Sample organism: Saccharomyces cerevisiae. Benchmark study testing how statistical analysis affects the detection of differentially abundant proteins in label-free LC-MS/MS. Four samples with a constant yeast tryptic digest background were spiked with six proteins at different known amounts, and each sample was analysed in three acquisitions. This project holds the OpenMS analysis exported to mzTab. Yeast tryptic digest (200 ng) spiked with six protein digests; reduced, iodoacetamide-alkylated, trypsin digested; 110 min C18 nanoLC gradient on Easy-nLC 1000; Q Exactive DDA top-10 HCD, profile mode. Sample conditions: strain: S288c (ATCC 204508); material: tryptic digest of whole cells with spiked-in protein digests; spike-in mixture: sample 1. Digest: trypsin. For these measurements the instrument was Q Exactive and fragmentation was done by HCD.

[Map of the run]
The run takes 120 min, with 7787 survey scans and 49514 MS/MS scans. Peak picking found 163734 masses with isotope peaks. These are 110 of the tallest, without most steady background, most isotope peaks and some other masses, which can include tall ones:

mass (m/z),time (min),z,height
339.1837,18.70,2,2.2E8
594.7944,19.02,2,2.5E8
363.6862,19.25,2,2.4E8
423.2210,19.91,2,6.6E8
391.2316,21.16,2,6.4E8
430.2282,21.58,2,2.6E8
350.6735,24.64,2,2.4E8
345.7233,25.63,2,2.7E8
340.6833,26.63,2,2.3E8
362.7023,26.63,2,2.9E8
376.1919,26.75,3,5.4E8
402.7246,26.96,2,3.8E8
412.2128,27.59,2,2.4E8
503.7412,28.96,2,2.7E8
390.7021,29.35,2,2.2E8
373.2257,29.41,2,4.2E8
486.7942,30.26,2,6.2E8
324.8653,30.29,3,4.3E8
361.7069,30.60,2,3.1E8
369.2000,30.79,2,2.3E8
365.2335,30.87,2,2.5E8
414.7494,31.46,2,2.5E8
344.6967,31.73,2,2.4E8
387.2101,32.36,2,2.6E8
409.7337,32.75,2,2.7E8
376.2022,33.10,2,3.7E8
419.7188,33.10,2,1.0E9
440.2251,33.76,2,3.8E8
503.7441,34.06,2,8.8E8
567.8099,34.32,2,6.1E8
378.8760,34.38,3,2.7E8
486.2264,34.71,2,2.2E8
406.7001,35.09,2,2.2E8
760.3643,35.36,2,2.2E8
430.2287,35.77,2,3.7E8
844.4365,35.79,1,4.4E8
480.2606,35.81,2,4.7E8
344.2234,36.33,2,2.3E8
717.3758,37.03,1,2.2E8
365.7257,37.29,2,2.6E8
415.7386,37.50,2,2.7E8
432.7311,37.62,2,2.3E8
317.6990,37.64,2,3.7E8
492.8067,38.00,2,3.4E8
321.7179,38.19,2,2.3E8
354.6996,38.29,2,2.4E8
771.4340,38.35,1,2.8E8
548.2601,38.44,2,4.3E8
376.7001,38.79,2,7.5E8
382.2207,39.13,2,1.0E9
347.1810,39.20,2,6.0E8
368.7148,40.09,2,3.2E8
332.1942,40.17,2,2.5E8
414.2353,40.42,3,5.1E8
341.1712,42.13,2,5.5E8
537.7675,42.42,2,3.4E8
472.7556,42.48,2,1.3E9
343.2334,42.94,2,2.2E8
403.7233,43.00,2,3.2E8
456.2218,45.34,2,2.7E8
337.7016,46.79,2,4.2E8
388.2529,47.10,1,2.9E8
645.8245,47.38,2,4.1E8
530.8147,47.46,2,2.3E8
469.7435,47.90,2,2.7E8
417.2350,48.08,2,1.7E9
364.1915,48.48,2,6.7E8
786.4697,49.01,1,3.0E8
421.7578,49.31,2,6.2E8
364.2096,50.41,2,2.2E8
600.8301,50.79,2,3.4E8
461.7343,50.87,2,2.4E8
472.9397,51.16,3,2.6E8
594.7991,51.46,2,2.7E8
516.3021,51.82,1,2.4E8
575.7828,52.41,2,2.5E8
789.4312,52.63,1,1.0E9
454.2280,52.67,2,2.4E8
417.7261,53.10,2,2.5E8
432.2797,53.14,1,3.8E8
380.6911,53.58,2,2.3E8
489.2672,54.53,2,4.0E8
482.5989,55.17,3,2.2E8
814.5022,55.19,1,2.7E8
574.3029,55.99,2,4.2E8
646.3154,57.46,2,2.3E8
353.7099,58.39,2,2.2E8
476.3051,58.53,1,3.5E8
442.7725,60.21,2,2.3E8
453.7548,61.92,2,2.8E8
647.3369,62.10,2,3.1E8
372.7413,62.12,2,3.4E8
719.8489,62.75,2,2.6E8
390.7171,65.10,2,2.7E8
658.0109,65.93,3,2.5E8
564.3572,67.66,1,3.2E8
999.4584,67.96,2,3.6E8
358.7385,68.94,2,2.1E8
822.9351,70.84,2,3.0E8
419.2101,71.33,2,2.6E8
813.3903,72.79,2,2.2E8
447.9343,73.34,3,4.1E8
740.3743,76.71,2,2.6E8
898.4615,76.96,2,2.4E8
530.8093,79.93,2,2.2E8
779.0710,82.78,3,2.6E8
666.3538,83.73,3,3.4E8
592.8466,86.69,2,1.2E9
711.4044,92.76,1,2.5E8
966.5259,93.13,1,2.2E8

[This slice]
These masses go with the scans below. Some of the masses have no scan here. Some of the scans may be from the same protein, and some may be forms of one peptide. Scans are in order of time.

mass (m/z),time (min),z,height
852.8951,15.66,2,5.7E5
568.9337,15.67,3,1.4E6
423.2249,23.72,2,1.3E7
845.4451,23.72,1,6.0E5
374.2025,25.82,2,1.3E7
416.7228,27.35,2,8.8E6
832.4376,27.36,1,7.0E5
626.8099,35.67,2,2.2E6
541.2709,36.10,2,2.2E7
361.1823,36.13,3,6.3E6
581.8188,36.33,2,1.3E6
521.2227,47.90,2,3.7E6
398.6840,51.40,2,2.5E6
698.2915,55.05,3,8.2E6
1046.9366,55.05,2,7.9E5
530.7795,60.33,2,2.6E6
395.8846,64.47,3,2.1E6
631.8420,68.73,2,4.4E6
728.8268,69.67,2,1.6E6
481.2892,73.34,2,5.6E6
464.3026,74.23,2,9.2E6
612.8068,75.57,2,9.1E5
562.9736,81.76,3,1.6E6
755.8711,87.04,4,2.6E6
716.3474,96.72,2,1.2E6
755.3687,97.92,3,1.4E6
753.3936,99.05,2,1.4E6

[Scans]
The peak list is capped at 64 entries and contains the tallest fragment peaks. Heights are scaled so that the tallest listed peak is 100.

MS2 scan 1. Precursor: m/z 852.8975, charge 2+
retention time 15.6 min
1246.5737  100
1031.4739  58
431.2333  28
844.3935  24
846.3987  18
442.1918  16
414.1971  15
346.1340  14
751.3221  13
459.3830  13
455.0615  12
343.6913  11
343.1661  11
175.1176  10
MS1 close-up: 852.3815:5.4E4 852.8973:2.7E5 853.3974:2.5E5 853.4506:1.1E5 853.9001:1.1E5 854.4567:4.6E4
Peptide call: SGSNISQGQSSTGHTTR (90%)
From: PAB1-binding protein 1 (PBP1, P53297)
What each peak is:
175.12	y1+
346.13	b4+
442.19	b5-NH3+
844.39	prec-NH3++
846.40	y8+
1031.47	y10+
1246.57	y12+

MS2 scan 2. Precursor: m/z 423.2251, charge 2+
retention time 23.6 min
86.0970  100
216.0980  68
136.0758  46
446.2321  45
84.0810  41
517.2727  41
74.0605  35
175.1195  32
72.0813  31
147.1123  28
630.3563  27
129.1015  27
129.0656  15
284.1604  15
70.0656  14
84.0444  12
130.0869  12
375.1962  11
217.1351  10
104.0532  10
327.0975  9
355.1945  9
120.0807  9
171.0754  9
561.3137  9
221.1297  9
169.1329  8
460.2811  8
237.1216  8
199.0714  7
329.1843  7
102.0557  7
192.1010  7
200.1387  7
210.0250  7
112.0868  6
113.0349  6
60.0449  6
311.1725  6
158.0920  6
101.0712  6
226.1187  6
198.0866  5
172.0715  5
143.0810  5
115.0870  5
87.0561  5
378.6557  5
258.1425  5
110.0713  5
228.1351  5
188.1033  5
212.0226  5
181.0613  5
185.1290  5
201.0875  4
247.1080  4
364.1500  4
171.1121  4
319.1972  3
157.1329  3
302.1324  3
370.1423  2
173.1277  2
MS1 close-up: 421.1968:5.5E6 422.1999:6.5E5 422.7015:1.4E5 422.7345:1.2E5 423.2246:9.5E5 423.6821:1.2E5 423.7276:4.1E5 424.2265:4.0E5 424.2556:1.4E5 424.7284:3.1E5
Peptide call: TNLAAAER (99%)
From: V-type proton ATPase subunit C (VMA5, P31412)
What each peak is:
74.06	a1+
84.04	immonium E-H2O
86.10	immonium L/I
87.06	immonium N
102.06	immonium E
112.09	immonium R-NH3
115.09	int AA-CO
143.08	int AA
157.13	int LA-CO
158.09	y1-NH3+
175.12	y1+
185.13	int LA
188.10	a2+
198.09	b2-H2O+
199.07	b2-NH3+
200.14	int NL-CO
201.09	int AE
216.10	b2+
228.14	int NL
311.17	b3-H2O+
329.18	b3+
375.20	y3+
446.23	y4+
517.27	y5+
630.36	y6+

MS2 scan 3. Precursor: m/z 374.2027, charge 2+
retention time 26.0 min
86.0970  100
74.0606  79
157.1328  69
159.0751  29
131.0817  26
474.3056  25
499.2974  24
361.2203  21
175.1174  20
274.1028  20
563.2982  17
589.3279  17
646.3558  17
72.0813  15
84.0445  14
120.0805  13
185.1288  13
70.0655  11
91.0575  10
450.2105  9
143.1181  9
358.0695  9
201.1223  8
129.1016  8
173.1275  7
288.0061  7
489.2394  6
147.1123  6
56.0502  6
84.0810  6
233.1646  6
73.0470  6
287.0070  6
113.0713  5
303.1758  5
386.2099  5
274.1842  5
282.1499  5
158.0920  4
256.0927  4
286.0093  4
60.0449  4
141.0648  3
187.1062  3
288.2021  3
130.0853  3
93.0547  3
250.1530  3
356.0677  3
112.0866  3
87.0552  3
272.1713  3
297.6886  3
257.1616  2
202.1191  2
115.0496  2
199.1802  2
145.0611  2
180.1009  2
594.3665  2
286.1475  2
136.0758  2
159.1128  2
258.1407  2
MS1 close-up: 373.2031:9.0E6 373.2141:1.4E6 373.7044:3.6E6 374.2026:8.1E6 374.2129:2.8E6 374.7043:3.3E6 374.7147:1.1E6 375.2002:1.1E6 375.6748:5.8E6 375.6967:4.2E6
Peptide call: TGDLSVR (99%)
From: V-type proton ATPase subunit C (VMA5, P31412)
What each peak is:
60.04	immonium S
72.08	immonium V
74.06	a1+
86.10	immonium L/I
112.09	immonium R-NH3
131.08	a2+
141.06	b2-H2O+
158.09	y1-NH3+
159.08	b2+
159.11	int SV-CO
173.13	int LS-CO
175.12	y1+
187.11	int SV
201.12	int LS
256.09	b3-H2O+
257.16	y2-NH3+
274.10	b3+
274.18	y2+
361.22	y3+
474.31	y4+
589.33	y5+
646.36	y6+

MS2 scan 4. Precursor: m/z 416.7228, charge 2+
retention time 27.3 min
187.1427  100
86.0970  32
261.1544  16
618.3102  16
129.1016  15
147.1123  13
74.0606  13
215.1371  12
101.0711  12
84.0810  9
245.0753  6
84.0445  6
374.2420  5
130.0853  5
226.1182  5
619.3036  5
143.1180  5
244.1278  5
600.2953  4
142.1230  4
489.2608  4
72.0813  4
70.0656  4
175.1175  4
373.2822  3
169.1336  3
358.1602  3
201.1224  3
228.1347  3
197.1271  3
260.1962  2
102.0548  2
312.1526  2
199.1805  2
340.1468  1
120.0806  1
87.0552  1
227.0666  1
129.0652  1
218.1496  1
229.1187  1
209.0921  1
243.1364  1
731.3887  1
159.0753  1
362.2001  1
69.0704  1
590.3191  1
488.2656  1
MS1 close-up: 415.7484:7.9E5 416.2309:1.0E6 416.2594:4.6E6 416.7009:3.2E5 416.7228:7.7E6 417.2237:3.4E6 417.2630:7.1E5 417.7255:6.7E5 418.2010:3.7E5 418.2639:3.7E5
Peptide call: TIEDINK (95%)
From: Dihydroorotase (URA4, P20051)
What each peak is:
74.06	a1+
84.04	immonium E-H2O
84.08	immonium K-NH3
86.10	immonium L/I
87.06	immonium N
102.05	immonium E
129.10	y1-H2O+
130.09	y1-NH3+
147.11	y1+
187.14	a2+
197.13	b2-H2O+
201.12	int DI-CO
215.14	b2+
227.07	int ED-H2O
228.13	int IN
229.12	int DI
244.13	y2-NH3+
245.08	int ED
261.15	y2+
340.15	int IED-H2O
358.16	int IED
374.24	y3+
489.26	y4+
600.30	y5-H2O+
618.31	y5+
731.39	y6+

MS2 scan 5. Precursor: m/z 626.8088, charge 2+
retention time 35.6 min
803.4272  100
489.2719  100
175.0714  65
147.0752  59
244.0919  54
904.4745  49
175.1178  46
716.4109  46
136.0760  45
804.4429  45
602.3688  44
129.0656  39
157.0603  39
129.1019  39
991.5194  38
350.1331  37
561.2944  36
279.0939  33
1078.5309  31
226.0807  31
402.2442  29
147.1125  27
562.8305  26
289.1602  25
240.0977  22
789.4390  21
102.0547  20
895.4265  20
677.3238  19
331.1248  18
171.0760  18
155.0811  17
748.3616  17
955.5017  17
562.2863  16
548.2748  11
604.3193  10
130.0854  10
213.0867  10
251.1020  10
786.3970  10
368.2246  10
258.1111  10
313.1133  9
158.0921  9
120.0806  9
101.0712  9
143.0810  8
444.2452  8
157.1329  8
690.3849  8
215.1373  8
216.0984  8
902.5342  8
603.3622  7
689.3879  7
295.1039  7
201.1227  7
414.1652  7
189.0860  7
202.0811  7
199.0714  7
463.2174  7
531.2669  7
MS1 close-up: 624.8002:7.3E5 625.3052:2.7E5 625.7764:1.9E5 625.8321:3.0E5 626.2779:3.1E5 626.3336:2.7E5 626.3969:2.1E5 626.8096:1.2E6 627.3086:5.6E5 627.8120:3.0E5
Peptide call: SSSSTSNLSLNR (99%)
From: Regulator of calcineurin 2 (RCN2, Q12044)
What each peak is:
147.08	a2+
157.06	b2-H2O+
158.09	y1-NH3+
171.08	int ST-H2O
175.07	b2+
175.12	y1+
189.09	int ST
201.12	int LS
202.08	int SN
244.09	b3-H2O+
289.16	y2+
331.12	b4-H2O+
402.24	y3+
489.27	y4+
531.27	y10-NH3++
602.37	y5+
716.41	y6+
786.40	y7-NH3+
803.43	y7+
904.47	y8+
991.52	y9+
1078.53	y10+

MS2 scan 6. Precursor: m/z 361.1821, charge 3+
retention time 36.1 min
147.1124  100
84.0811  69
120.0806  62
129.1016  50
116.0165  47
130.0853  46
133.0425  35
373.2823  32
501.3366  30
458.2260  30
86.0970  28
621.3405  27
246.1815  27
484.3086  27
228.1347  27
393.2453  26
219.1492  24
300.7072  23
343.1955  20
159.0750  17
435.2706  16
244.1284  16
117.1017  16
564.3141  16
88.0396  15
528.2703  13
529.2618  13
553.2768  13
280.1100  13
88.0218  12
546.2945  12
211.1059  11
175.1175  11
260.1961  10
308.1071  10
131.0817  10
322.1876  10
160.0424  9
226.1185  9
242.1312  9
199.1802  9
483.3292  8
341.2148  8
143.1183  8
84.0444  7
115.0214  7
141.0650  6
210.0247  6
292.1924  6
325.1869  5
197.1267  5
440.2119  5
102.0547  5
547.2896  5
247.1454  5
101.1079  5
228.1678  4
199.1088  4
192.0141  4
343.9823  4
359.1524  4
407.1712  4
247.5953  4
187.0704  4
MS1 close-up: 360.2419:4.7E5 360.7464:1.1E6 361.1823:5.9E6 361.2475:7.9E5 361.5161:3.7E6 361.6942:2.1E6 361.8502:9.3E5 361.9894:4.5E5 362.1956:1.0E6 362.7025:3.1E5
Peptide call: KDVDAC(+57.02)FVK (99%)
From: Elongation factor 1-gamma 2 (TEF4, P36008)
What each peak is:
84.08	immonium K-NH3
88.04	immonium D
101.11	a1+
120.08	immonium F
129.10	y1-H2O+
130.09	y1-NH3+
133.04	immonium C(cam)
147.11	y1+
197.13	y3++
226.12	b2-H2O+
228.17	y2-H2O+
244.13	b2+
246.18	y2+
325.19	b3-H2O+
343.20	b3+
393.25	y3+
407.17	int C(+57.02)FV
440.21	b4-H2O+
458.23	b4+
529.26	b5+
553.28	y4+

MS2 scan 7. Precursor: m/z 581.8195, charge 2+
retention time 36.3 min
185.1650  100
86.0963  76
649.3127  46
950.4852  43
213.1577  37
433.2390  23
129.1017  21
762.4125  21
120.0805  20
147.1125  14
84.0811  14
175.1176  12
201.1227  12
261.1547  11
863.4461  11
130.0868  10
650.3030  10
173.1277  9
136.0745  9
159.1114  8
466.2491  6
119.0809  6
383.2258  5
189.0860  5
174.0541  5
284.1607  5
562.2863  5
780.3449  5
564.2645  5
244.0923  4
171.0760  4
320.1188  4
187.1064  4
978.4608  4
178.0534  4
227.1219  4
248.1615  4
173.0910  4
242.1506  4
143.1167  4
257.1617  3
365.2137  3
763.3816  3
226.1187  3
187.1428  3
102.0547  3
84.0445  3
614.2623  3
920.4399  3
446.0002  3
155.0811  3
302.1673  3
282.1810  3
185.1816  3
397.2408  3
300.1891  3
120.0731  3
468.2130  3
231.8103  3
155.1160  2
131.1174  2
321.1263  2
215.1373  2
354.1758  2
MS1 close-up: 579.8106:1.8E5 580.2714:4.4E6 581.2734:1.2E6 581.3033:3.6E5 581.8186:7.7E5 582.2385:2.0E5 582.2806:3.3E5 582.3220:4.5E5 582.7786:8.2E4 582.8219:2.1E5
Peptide call: VLSTISEGQTK (99%)
From: Zinc finger protein RME1 (RME1, P32338)
What each peak is:
84.04	immonium E-H2O
84.08	immonium K-NH3
86.10	immonium L/I
102.05	immonium E
129.10	y1-H2O+
130.09	y1-NH3+
147.11	y1+
171.08	int ST-H2O
173.13	int LS-CO
185.17	a2+
187.14	int TI-CO
189.09	int ST
201.12	int LS
213.16	b2+
215.14	int TI
248.16	y2+
282.18	b3-H2O+
300.19	b3+
383.23	b4-H2O+
433.24	y4+
562.29	y5+
649.31	y6+
762.41	y7+
863.45	y8+
950.49	y9+

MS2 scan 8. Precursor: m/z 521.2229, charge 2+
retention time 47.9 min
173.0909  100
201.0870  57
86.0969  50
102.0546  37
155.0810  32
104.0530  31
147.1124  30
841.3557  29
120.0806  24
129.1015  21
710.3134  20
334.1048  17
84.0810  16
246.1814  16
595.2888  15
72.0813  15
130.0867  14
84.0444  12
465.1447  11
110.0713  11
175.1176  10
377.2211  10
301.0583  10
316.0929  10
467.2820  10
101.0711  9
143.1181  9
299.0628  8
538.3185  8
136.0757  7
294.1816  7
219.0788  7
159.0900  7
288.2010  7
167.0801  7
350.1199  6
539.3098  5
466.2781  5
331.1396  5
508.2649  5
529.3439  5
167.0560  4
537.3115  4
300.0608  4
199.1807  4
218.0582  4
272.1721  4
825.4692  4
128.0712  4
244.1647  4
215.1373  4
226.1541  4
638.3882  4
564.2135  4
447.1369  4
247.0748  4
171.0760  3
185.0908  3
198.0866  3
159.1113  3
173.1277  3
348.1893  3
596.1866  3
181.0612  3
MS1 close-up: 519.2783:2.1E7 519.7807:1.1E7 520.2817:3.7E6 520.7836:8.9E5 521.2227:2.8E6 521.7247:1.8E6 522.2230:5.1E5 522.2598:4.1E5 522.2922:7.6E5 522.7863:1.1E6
Peptide call: AEMDSMMVK (99%)
From: Uncharacterized protein YPR148C (YPR148C, Q06523)
What each peak is:
72.08	immonium V
84.04	immonium E-H2O
84.08	immonium K-NH3
102.05	immonium E
104.05	immonium M
129.10	y1-H2O+
130.09	y1-NH3+
147.11	y1+
173.09	a2+
201.09	b2+
219.08	int SM
246.18	y2+
247.07	int MD
316.09	int MDS-H2O
334.10	int MDS
350.12	int SMM
377.22	y3+
465.14	int MDSM
508.26	y4+
595.29	y5+
710.31	y6+
841.36	y7+

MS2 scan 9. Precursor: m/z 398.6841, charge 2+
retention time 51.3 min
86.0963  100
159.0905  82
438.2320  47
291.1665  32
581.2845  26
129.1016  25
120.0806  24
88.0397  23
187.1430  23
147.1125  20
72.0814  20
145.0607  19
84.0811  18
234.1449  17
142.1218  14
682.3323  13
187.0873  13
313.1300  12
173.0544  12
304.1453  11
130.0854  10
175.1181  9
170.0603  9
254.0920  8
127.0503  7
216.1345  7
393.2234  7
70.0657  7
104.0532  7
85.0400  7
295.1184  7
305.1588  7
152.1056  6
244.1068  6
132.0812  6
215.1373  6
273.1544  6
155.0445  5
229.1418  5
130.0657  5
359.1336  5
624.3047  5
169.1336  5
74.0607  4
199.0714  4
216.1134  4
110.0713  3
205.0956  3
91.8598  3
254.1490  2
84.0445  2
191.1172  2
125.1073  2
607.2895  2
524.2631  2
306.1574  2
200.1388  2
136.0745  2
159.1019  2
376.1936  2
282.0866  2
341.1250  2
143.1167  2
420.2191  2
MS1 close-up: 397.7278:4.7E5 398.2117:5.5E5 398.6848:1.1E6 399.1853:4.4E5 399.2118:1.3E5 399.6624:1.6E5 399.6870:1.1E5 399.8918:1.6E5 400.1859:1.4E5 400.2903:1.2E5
Peptide call: DGWFGSK (99%)
From: Uncharacterized protein YPR148C (YPR148C, Q06523)
What each peak is:
84.08	immonium K-NH3
88.04	a1+
120.08	immonium F
129.10	y1-H2O+
130.09	y1-NH3+
145.06	a2+
147.11	y1+
155.04	b2-H2O+
159.09	immonium W
173.05	b2+
205.10	int FG
216.11	int GW-CO
216.13	y2-H2O+
234.14	y2+
244.11	int GW
273.15	y3-H2O+
291.17	y3+
304.15	y5-NH3++
341.13	b3-H2O+
359.13	b3+
420.22	y4-H2O+
438.23	y4+
607.29	y5-NH3+
624.30	y5+

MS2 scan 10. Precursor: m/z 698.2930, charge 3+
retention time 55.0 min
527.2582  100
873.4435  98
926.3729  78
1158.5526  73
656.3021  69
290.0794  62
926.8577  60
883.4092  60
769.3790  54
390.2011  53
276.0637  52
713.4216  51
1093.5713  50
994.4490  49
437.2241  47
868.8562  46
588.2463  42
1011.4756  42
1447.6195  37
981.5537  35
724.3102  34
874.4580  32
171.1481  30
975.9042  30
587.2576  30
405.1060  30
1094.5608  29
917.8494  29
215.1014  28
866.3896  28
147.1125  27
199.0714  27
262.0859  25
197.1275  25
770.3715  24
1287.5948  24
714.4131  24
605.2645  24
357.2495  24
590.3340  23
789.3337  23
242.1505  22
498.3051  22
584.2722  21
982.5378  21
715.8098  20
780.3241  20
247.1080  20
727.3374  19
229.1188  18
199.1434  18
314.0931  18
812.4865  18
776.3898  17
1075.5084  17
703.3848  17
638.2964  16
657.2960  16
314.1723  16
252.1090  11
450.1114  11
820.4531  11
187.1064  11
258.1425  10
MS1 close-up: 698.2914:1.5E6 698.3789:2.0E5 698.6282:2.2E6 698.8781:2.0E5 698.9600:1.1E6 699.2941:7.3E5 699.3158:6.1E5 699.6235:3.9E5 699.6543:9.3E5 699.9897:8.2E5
Peptide call: AAVDC(+57.02)EC(+57.02)EFQNLEHNEK (99%)
From: Uncharacterized protein YPR148C (YPR148C, Q06523)
What each peak is:
147.11	y1+
187.11	int VD-CO
215.10	int VD
242.15	b3+
252.11	int HN
258.14	y2-H2O+
262.09	int C(+57.02)E-CO
276.06	int DC(+57.02)
290.08	int C(+57.02)E
390.20	y3+
405.11	int DC(+57.02)E
450.11	int C(+57.02)EC(+57.02)
527.26	y4+
638.30	y5-H2O+
656.30	y5+
715.81	y11-NH3++
724.31	y11++
769.38	y6+
780.32	y12-NH3++
866.39	y7-NH3+
868.86	y13++
883.41	y7+
917.85	y14-NH3++
926.37	y14++
975.90	y15++
994.45	y8-NH3+
1011.48	y8+
1158.55	y9+
1287.59	y10+
1447.62	y11+

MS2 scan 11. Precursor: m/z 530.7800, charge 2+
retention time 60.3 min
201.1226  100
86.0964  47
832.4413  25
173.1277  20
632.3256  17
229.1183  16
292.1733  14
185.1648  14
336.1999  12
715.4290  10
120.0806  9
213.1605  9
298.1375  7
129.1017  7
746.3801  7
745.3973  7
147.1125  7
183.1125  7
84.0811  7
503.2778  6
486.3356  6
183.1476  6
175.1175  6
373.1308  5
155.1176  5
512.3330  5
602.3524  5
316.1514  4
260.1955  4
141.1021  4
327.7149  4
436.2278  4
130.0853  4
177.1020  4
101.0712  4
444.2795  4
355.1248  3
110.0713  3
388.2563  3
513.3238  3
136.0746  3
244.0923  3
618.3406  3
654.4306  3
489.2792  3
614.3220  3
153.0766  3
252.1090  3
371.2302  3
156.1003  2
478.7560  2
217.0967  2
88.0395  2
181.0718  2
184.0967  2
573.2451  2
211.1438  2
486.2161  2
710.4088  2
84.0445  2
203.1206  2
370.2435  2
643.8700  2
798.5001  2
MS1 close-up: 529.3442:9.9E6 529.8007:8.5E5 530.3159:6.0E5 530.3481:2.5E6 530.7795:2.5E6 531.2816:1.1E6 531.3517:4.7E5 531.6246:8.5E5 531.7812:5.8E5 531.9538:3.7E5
Peptide call: DLSIEDQIK (99%)
From: tRNA acetyltransferase TAN1 (TAN1, P53072)
What each peak is:
84.04	immonium E-H2O
84.08	immonium K-NH3
86.10	immonium L/I
88.04	a1+
101.07	immonium Q
129.10	y1-H2O+
130.09	y1-NH3+
147.11	y1+
201.12	a2+
229.12	b2+
244.09	int DQ
260.20	y2+
298.14	b3-H2O+
316.15	b3+
370.24	y3-H2O+
371.23	y3-NH3+
388.26	y3+
486.22	int IEDQ
503.28	y4+
614.32	y5-H2O+
632.33	y5+
832.44	y7+

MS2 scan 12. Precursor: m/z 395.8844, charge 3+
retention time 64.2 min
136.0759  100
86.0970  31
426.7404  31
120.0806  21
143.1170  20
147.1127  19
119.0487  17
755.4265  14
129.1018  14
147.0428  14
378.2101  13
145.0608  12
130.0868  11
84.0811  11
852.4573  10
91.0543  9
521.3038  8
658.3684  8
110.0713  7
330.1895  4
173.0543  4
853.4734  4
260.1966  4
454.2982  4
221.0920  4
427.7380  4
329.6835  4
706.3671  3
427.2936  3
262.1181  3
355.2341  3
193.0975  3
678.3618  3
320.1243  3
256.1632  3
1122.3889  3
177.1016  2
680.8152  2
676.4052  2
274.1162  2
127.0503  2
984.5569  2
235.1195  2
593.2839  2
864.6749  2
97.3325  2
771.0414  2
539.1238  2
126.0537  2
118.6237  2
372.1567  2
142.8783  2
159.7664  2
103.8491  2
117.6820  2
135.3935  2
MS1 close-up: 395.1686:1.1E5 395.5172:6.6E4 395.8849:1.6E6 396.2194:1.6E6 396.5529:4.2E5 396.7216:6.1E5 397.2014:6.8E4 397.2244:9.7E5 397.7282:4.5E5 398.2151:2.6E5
Peptide call: YGLPPHFNIK (99%)
From: V-type proton ATPase subunit C (VMA5, P31412)
What each peak is:
84.08	immonium K-NH3
86.10	immonium L/I
110.07	immonium H
120.08	immonium F
129.10	y1-H2O+
130.09	y1-NH3+
136.08	immonium Y
147.11	y1+
193.10	a2+
221.09	b2+
235.12	int PH
260.20	y2+
262.12	int FN
329.68	y5++
378.21	y6++
426.74	y7++
521.30	y4+
593.28	int PPHFN
658.37	y5+
706.37	int PPHFNI
755.43	y6+
852.46	y7+

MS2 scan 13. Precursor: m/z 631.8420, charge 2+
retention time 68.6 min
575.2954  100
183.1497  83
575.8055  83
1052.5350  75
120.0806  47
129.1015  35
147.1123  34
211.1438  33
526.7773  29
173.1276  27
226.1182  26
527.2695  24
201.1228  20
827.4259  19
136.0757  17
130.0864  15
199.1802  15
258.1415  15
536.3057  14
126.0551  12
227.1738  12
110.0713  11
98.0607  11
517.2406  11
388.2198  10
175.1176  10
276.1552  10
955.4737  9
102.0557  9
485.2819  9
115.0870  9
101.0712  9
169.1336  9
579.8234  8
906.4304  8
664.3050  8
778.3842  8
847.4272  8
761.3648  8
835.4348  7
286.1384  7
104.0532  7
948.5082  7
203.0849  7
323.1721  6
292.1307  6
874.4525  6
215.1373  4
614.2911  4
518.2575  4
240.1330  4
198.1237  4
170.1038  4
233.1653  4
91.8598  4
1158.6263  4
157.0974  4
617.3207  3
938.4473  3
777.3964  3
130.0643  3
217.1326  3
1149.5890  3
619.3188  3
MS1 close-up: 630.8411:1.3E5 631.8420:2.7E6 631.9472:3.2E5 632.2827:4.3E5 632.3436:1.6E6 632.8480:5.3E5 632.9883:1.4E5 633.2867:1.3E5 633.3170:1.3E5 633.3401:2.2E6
Peptide call: LPPQYQFLEK (99%)
From: Uncharacterized protein YPR148C (YPR148C, Q06523)
What each peak is:
101.07	immonium Q
102.06	immonium E
120.08	immonium F
129.10	y1-H2O+
130.09	y1-NH3+
136.08	immonium Y
147.11	y1+
183.15	a2+
198.12	int PQ-CO
211.14	b2+
226.12	int PQ
258.14	y2-H2O+
276.16	y2+
292.13	int QY
323.17	int PPQ
517.24	int PQYQ
518.26	y8-NH3++
526.78	y8++
536.31	y4+
575.30	y9++
614.29	int PPQYQ
664.31	int PQYQF
827.43	y6+
874.45	b7+
938.45	y7-NH3+
955.47	y7+
1052.54	y8+
1149.59	y9+

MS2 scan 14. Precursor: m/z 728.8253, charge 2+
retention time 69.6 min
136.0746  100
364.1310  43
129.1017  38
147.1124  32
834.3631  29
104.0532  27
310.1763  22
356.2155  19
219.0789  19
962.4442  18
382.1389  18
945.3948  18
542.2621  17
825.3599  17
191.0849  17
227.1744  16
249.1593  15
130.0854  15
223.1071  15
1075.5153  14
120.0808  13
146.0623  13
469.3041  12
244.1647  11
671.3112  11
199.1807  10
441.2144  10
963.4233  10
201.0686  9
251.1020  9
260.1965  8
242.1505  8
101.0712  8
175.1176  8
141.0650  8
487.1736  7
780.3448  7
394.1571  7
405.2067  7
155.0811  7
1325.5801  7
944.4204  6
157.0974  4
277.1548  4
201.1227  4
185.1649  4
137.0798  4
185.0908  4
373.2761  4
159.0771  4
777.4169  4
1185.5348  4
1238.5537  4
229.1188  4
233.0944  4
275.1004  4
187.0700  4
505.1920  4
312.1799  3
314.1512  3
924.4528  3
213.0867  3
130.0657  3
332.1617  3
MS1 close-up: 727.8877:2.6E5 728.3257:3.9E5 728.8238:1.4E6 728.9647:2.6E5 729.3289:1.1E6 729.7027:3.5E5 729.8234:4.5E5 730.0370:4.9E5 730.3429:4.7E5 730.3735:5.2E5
Peptide call: MSYLQYETMYK (99%)
From: Actin-related protein 5 (ARP5, P53946)
What each peak is:
101.07	immonium Q
104.05	immonium M
129.10	y1-H2O+
130.09	y1-NH3+
136.07	immonium Y
137.08	immonium Y iso1
147.11	y1+
191.08	a2+
201.07	b2-H2O+
219.08	b2+
223.11	int SY-CO
233.09	int TM
242.15	int LQ
249.16	int YL-CO
251.10	int SY
277.15	int YL
310.18	y2+
364.13	b3-H2O+
382.14	b3+
394.16	int YET
441.21	y3+
542.26	y4+
671.31	y5+
834.36	y6+
944.42	y7-H2O+
945.39	y7-NH3+
962.44	y7+
1075.52	y8+
1238.55	y9+

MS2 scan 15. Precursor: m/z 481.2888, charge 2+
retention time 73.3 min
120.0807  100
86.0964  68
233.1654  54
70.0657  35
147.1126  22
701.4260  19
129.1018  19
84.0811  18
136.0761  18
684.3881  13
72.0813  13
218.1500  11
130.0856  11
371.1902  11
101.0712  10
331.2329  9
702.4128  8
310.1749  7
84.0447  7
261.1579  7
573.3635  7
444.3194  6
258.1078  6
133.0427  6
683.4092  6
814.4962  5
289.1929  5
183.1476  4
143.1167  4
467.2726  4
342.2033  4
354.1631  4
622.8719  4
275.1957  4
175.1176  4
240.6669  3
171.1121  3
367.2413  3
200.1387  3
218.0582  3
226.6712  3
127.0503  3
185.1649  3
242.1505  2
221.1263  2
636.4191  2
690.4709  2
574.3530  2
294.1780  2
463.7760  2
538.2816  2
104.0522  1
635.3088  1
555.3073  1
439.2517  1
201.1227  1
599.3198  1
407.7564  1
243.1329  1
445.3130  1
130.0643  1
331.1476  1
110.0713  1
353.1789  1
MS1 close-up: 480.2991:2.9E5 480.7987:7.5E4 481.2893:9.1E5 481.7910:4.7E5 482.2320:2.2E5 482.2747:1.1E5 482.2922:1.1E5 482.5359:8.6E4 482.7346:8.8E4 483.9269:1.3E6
Peptide call: FLQELLAK (99%)
From: Regulator of calcineurin 2 (RCN2, Q12044)
What each peak is:
84.04	immonium E-H2O
84.08	immonium K-NH3
86.10	immonium L/I
101.07	immonium Q
120.08	immonium F
129.10	y1-H2O+
130.09	y1-NH3+
147.11	y1+
200.14	y2-H2O+
201.12	y2-NH3+
218.15	y2+
233.17	a2+
242.15	int LQ
243.13	int EL
258.11	int QE
261.16	b2+
331.23	y3+
342.20	y6-H2O++
371.19	int LQE
407.76	y7++
444.32	y4+
573.36	y5+
683.41	y6-H2O+
684.39	y6-NH3+
701.43	y6+
814.50	y7+

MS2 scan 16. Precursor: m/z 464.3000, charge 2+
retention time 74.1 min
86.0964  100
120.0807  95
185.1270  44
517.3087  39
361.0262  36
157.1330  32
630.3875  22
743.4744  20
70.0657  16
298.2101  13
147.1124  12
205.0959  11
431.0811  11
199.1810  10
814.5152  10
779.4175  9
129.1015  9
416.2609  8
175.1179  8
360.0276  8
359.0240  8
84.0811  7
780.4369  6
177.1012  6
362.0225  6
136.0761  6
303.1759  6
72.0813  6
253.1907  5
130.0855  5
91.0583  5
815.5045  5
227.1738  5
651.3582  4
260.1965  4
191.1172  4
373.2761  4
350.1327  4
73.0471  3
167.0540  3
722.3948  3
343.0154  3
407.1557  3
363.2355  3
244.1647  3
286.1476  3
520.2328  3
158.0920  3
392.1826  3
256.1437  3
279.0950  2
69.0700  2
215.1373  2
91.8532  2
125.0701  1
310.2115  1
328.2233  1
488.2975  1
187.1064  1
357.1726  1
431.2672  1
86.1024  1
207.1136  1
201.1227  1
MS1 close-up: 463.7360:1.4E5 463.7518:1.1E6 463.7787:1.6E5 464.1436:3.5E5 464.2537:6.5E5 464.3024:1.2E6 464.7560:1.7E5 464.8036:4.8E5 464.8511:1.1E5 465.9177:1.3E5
Peptide call: IAIEQLLK (90%)
From: Probable mannosyltransferase KTR5 (KTR5, P53966)
What each peak is:
84.08	immonium K-NH3
86.10	immonium L/I
129.10	y1-H2O+
130.09	y1-NH3+
147.11	y1+
157.13	a2+
185.13	b2+
199.18	int LL-CO
227.17	int LL
260.20	y2+
298.21	b3+
363.24	y6-H2O++
373.28	y3+
630.39	y5+
651.36	b6-NH3+
743.47	y6+
814.52	y7+

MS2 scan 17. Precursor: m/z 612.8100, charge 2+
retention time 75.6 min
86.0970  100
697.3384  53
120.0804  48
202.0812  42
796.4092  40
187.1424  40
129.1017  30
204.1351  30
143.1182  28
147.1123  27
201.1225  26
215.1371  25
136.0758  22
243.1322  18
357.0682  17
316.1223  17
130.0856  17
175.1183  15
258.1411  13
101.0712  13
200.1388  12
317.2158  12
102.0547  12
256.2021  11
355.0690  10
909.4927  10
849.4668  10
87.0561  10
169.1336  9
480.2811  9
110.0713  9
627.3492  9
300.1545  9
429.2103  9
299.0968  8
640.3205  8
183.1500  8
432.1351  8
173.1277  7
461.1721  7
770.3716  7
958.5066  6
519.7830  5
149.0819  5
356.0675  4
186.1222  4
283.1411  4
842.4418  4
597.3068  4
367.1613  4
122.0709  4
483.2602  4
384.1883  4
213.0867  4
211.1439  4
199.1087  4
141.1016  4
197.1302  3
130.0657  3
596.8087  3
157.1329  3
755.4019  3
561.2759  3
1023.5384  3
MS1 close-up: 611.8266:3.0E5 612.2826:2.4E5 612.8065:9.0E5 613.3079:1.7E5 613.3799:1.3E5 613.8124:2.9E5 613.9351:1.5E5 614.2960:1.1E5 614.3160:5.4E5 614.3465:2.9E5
Peptide call: SNNLVGGFFNR (99%)
From: Elongation factor 1-gamma 2 (TEF4, P36008) (or a close relative)
What each peak is:
86.10	immonium L/I
87.06	immonium N
120.08	immonium F
175.12	y1+
202.08	b2+
299.10	b3-NH3+
316.12	b3+
429.21	b4+
640.32	y5+
697.34	y6+
796.41	y7+
909.49	y8+
1023.54	y9+

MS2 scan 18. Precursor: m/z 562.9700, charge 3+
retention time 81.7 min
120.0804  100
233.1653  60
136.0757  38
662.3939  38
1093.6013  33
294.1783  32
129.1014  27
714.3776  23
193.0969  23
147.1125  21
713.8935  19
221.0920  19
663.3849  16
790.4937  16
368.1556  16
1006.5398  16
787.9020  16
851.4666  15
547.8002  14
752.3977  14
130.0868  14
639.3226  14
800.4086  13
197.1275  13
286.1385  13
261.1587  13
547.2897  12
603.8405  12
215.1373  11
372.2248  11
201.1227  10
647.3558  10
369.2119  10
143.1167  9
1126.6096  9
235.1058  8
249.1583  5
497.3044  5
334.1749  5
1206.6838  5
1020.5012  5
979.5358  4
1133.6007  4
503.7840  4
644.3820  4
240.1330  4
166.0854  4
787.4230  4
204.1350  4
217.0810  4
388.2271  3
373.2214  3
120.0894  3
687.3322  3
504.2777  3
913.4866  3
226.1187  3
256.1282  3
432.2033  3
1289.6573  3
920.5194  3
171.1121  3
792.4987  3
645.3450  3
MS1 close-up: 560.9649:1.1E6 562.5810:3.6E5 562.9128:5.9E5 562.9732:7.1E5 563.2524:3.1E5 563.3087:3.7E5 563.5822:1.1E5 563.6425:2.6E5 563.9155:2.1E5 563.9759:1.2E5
Peptide call: LFGYLSSEKPSAIFK (90%)
From: Protein OPI10 (OPI10, Q08202)
What each peak is:
120.08	immonium F
129.10	y1-H2O+
130.09	y1-NH3+
136.08	immonium Y
147.11	y1+
193.10	int GY-CO
201.12	int LS
204.14	y3++
217.08	int SE
221.09	int GY
233.17	a2+
256.13	int PSA
261.16	b2+
294.18	y2+
334.17	int GYL
369.21	int PSAI
503.78	y9++
547.29	y10++
603.84	y11++
644.38	y6-H2O+
662.39	y6+
713.89	y13++
787.42	y14++
790.49	y7+
1006.54	y9+
1093.60	y10+
1206.68	y11+

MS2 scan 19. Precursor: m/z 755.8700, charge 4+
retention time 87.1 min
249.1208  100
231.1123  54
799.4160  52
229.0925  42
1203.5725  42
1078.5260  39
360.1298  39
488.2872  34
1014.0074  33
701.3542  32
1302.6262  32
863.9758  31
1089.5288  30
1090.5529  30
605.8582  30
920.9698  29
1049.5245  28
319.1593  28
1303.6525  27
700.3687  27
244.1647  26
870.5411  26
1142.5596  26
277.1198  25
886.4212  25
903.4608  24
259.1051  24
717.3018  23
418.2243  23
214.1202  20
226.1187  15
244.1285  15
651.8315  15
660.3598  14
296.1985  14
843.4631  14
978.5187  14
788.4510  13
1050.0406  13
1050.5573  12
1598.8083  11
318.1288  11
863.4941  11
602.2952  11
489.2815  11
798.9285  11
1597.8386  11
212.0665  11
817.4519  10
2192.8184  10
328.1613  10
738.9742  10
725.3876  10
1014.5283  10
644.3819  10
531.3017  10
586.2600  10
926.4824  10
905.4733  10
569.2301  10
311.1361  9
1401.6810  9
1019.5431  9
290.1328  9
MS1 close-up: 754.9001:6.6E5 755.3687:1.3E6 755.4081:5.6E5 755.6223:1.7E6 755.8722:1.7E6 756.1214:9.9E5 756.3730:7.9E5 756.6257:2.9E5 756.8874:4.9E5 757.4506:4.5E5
Peptide call: EFVNNMWAWDKPVVVNGEDKEIVDGK at M+2 (98%)
From: Elongation factor 1-gamma 2 (TEF4, P36008)
What each peak is:
229.09	int NN
244.13	int DK
249.12	a2+
259.11	b2-H2O+
277.12	b2+
319.16	y3+
360.13	int NNM
418.22	y4+
531.30	y5+
586.26	b5-H2O+
602.30	y11++
651.83	y12++
660.36	y6+
701.35	y13++
717.30	b6-H2O+
788.45	y7+
799.42	y15++
903.46	y8+
920.97	y17++
1014.01	y18++
1014.53	y9-H2O+
1049.52	y19++
1089.53	y10+
1142.56	y20++
1203.57	y11+
1302.63	y12+
1401.68	y13+
1597.84	y15+

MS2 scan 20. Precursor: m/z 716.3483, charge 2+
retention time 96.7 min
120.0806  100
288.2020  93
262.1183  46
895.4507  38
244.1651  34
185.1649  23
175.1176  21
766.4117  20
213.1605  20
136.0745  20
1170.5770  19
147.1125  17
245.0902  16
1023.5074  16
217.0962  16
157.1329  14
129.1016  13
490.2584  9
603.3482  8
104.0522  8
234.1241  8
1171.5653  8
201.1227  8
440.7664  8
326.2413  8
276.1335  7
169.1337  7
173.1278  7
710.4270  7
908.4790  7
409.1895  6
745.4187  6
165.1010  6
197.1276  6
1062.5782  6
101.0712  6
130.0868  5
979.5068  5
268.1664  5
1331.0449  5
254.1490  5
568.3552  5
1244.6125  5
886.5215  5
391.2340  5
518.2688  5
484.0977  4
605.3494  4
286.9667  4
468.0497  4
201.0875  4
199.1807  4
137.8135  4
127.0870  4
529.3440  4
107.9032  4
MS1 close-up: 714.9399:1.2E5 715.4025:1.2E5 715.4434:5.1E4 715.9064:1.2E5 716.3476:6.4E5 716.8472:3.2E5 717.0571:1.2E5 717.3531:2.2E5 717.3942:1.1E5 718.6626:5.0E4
Peptide call: FNFQEYLSDIR (99%)
From: Glutathione transferase 3 (GTT3, P39996)
What each peak is:
101.07	immonium Q
120.08	immonium F
136.07	immonium Y
173.13	int LS-CO
175.12	y1+
201.12	int LS
234.12	a2+
245.09	b2-NH3+
262.12	b2+
276.13	int FQ
288.20	y2+
409.19	b3+
490.26	y4+
603.35	y5+
766.41	y6+
895.45	y7+
1023.51	y8+
1170.58	y9+

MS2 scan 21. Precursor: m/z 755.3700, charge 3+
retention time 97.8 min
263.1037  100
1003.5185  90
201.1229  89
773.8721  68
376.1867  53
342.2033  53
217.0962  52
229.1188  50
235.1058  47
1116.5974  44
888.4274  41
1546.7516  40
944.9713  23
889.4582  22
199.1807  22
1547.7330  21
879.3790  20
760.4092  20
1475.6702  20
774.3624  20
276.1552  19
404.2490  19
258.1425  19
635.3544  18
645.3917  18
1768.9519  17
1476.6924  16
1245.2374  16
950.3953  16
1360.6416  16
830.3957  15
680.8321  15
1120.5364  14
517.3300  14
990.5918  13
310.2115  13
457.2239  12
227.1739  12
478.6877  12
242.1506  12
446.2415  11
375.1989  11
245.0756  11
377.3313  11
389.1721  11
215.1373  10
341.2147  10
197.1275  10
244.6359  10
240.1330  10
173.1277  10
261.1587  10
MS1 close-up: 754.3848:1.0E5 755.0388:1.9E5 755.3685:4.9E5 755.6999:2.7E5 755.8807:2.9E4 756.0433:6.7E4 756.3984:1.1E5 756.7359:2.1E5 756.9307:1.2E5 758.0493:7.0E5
Peptide call: FDLLDIADEDLNEDQIKEK at M+1 (99%)
From: Actin-related protein 5 (ARP5, P53946)
What each peak is:
199.18	int LL-CO
201.12	int DL-CO
227.17	int LL
229.12	int DL
235.11	a2+
242.15	int QI
245.08	int DE
258.14	y2-H2O+
263.10	b2+
276.16	y2+
342.20	int DLL
376.19	b3+
404.25	y3+
517.33	y4+
645.39	y5+
680.83	y11++
760.41	y6+
773.87	y13++
830.40	y14++
889.46	y7+
1003.52	y8+
1116.60	y9+
1360.64	y11+
1475.67	y12+
1546.75	y13+

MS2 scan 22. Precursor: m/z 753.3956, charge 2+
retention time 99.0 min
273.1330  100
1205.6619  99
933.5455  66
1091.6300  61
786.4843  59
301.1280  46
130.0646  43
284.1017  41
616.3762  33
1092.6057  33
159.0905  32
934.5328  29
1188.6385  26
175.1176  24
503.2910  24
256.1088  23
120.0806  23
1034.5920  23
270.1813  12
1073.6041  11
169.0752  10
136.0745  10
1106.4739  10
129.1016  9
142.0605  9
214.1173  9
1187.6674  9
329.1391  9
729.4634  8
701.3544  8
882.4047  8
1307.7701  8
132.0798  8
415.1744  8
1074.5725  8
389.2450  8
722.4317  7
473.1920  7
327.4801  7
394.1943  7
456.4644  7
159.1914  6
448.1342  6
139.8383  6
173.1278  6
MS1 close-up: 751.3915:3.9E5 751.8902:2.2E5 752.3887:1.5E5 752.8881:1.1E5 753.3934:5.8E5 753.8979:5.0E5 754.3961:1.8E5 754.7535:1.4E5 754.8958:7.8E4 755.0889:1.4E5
Peptide call: NWNGTFGLLNTLR (99%)
From: Translation machinery-associated protein 16 (TMA16, Q08687)
What each peak is:
120.08	immonium F
159.09	immonium W
175.12	y1+
273.13	a2+
284.10	b2-NH3+
301.13	b2+
389.25	y3+
415.17	b3+
503.29	y4+
616.38	y5+
729.46	y6+
786.48	y7+
933.55	y8+
1034.59	y9+
1073.60	y10-H2O+
1091.63	y10+
1187.67	y11-H2O+
1188.64	y11-NH3+
1205.66	y11+

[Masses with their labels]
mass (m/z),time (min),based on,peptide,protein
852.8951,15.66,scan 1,SGSNISQGQSSTGHTTR,PBP1
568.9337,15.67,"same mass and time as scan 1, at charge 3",SGSNISQGQSSTGHTTR,PBP1
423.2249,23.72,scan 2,TNLAAAER,VMA5
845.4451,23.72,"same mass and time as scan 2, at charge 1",TNLAAAER,VMA5
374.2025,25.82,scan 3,TGDLSVR,VMA5
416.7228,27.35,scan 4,TIEDINK,URA4
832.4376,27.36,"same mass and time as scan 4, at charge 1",TIEDINK,URA4
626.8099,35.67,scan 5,SSSSTSNLSLNR,RCN2
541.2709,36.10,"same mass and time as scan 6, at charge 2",KDVDAC(+57.02)FVK,TEF4
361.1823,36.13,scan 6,KDVDAC(+57.02)FVK,TEF4
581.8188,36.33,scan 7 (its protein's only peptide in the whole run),VLSTISEGQTK,RME1 (rests on one peptide)
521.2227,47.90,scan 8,AEMDSMMVK,YPR148C
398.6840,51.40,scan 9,DGWFGSK,YPR148C
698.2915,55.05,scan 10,AAVDC(+57.02)EC(+57.02)EFQNLEHNEK,YPR148C
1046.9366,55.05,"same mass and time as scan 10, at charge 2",AAVDC(+57.02)EC(+57.02)EFQNLEHNEK,YPR148C
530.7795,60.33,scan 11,DLSIEDQIK,TAN1
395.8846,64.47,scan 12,YGLPPHFNIK,VMA5
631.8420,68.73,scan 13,LPPQYQFLEK,YPR148C
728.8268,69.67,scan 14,MSYLQYETMYK,ARP5
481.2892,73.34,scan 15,FLQELLAK,RCN2
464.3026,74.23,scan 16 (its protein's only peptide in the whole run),IAIEQLLK,KTR5 (rests on one peptide)
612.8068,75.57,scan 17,SNNLVGGFFNR,TEF4 (or a close relative)
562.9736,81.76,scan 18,LFGYLSSEKPSAIFK,OPI10
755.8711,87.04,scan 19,EFVNNMWAWDKPVVVNGEDKEIVDGK at M+2,TEF4
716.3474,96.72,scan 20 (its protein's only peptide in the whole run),FNFQEYLSDIR,GTT3 (rests on one peptide)
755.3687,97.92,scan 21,FDLLDIADEDLNEDQIKEK at M+1,ARP5
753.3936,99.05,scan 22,NWNGTFGLLNTLR,TMA16

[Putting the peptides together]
- Scans 2, 3 and 12: 3 peptides of V-type proton ATPase subunit C (VMA5, P31412). These scans cover residues 157-164, 167-173 and 319-328 of its 392 residues.
- Scans 5 and 15: 2 peptides of Regulator of calcineurin 2 (RCN2, Q12044). These scans cover residues 73-80 and 185-196 of its 265 residues.
- Scans 6, 17 and 19: 3 peptides of Elongation factor 1-gamma 2 (TEF4, P36008). These scans cover residues 124-132, 313-323 and 384-409 of its 412 residues. 1 of the peptides could also come from a close relative.
- Scans 8, 9, 10 and 13: 4 peptides of Uncharacterized protein YPR148C (YPR148C, Q06523). These scans cover residues 68-77, 120-126, 155-171 and 233-241 of its 435 residues.
- Scans 14 and 21: 2 peptides of Actin-related protein 5 (ARP5, P53946). These scans cover residues 238-248 and 397-415 of its 755 residues.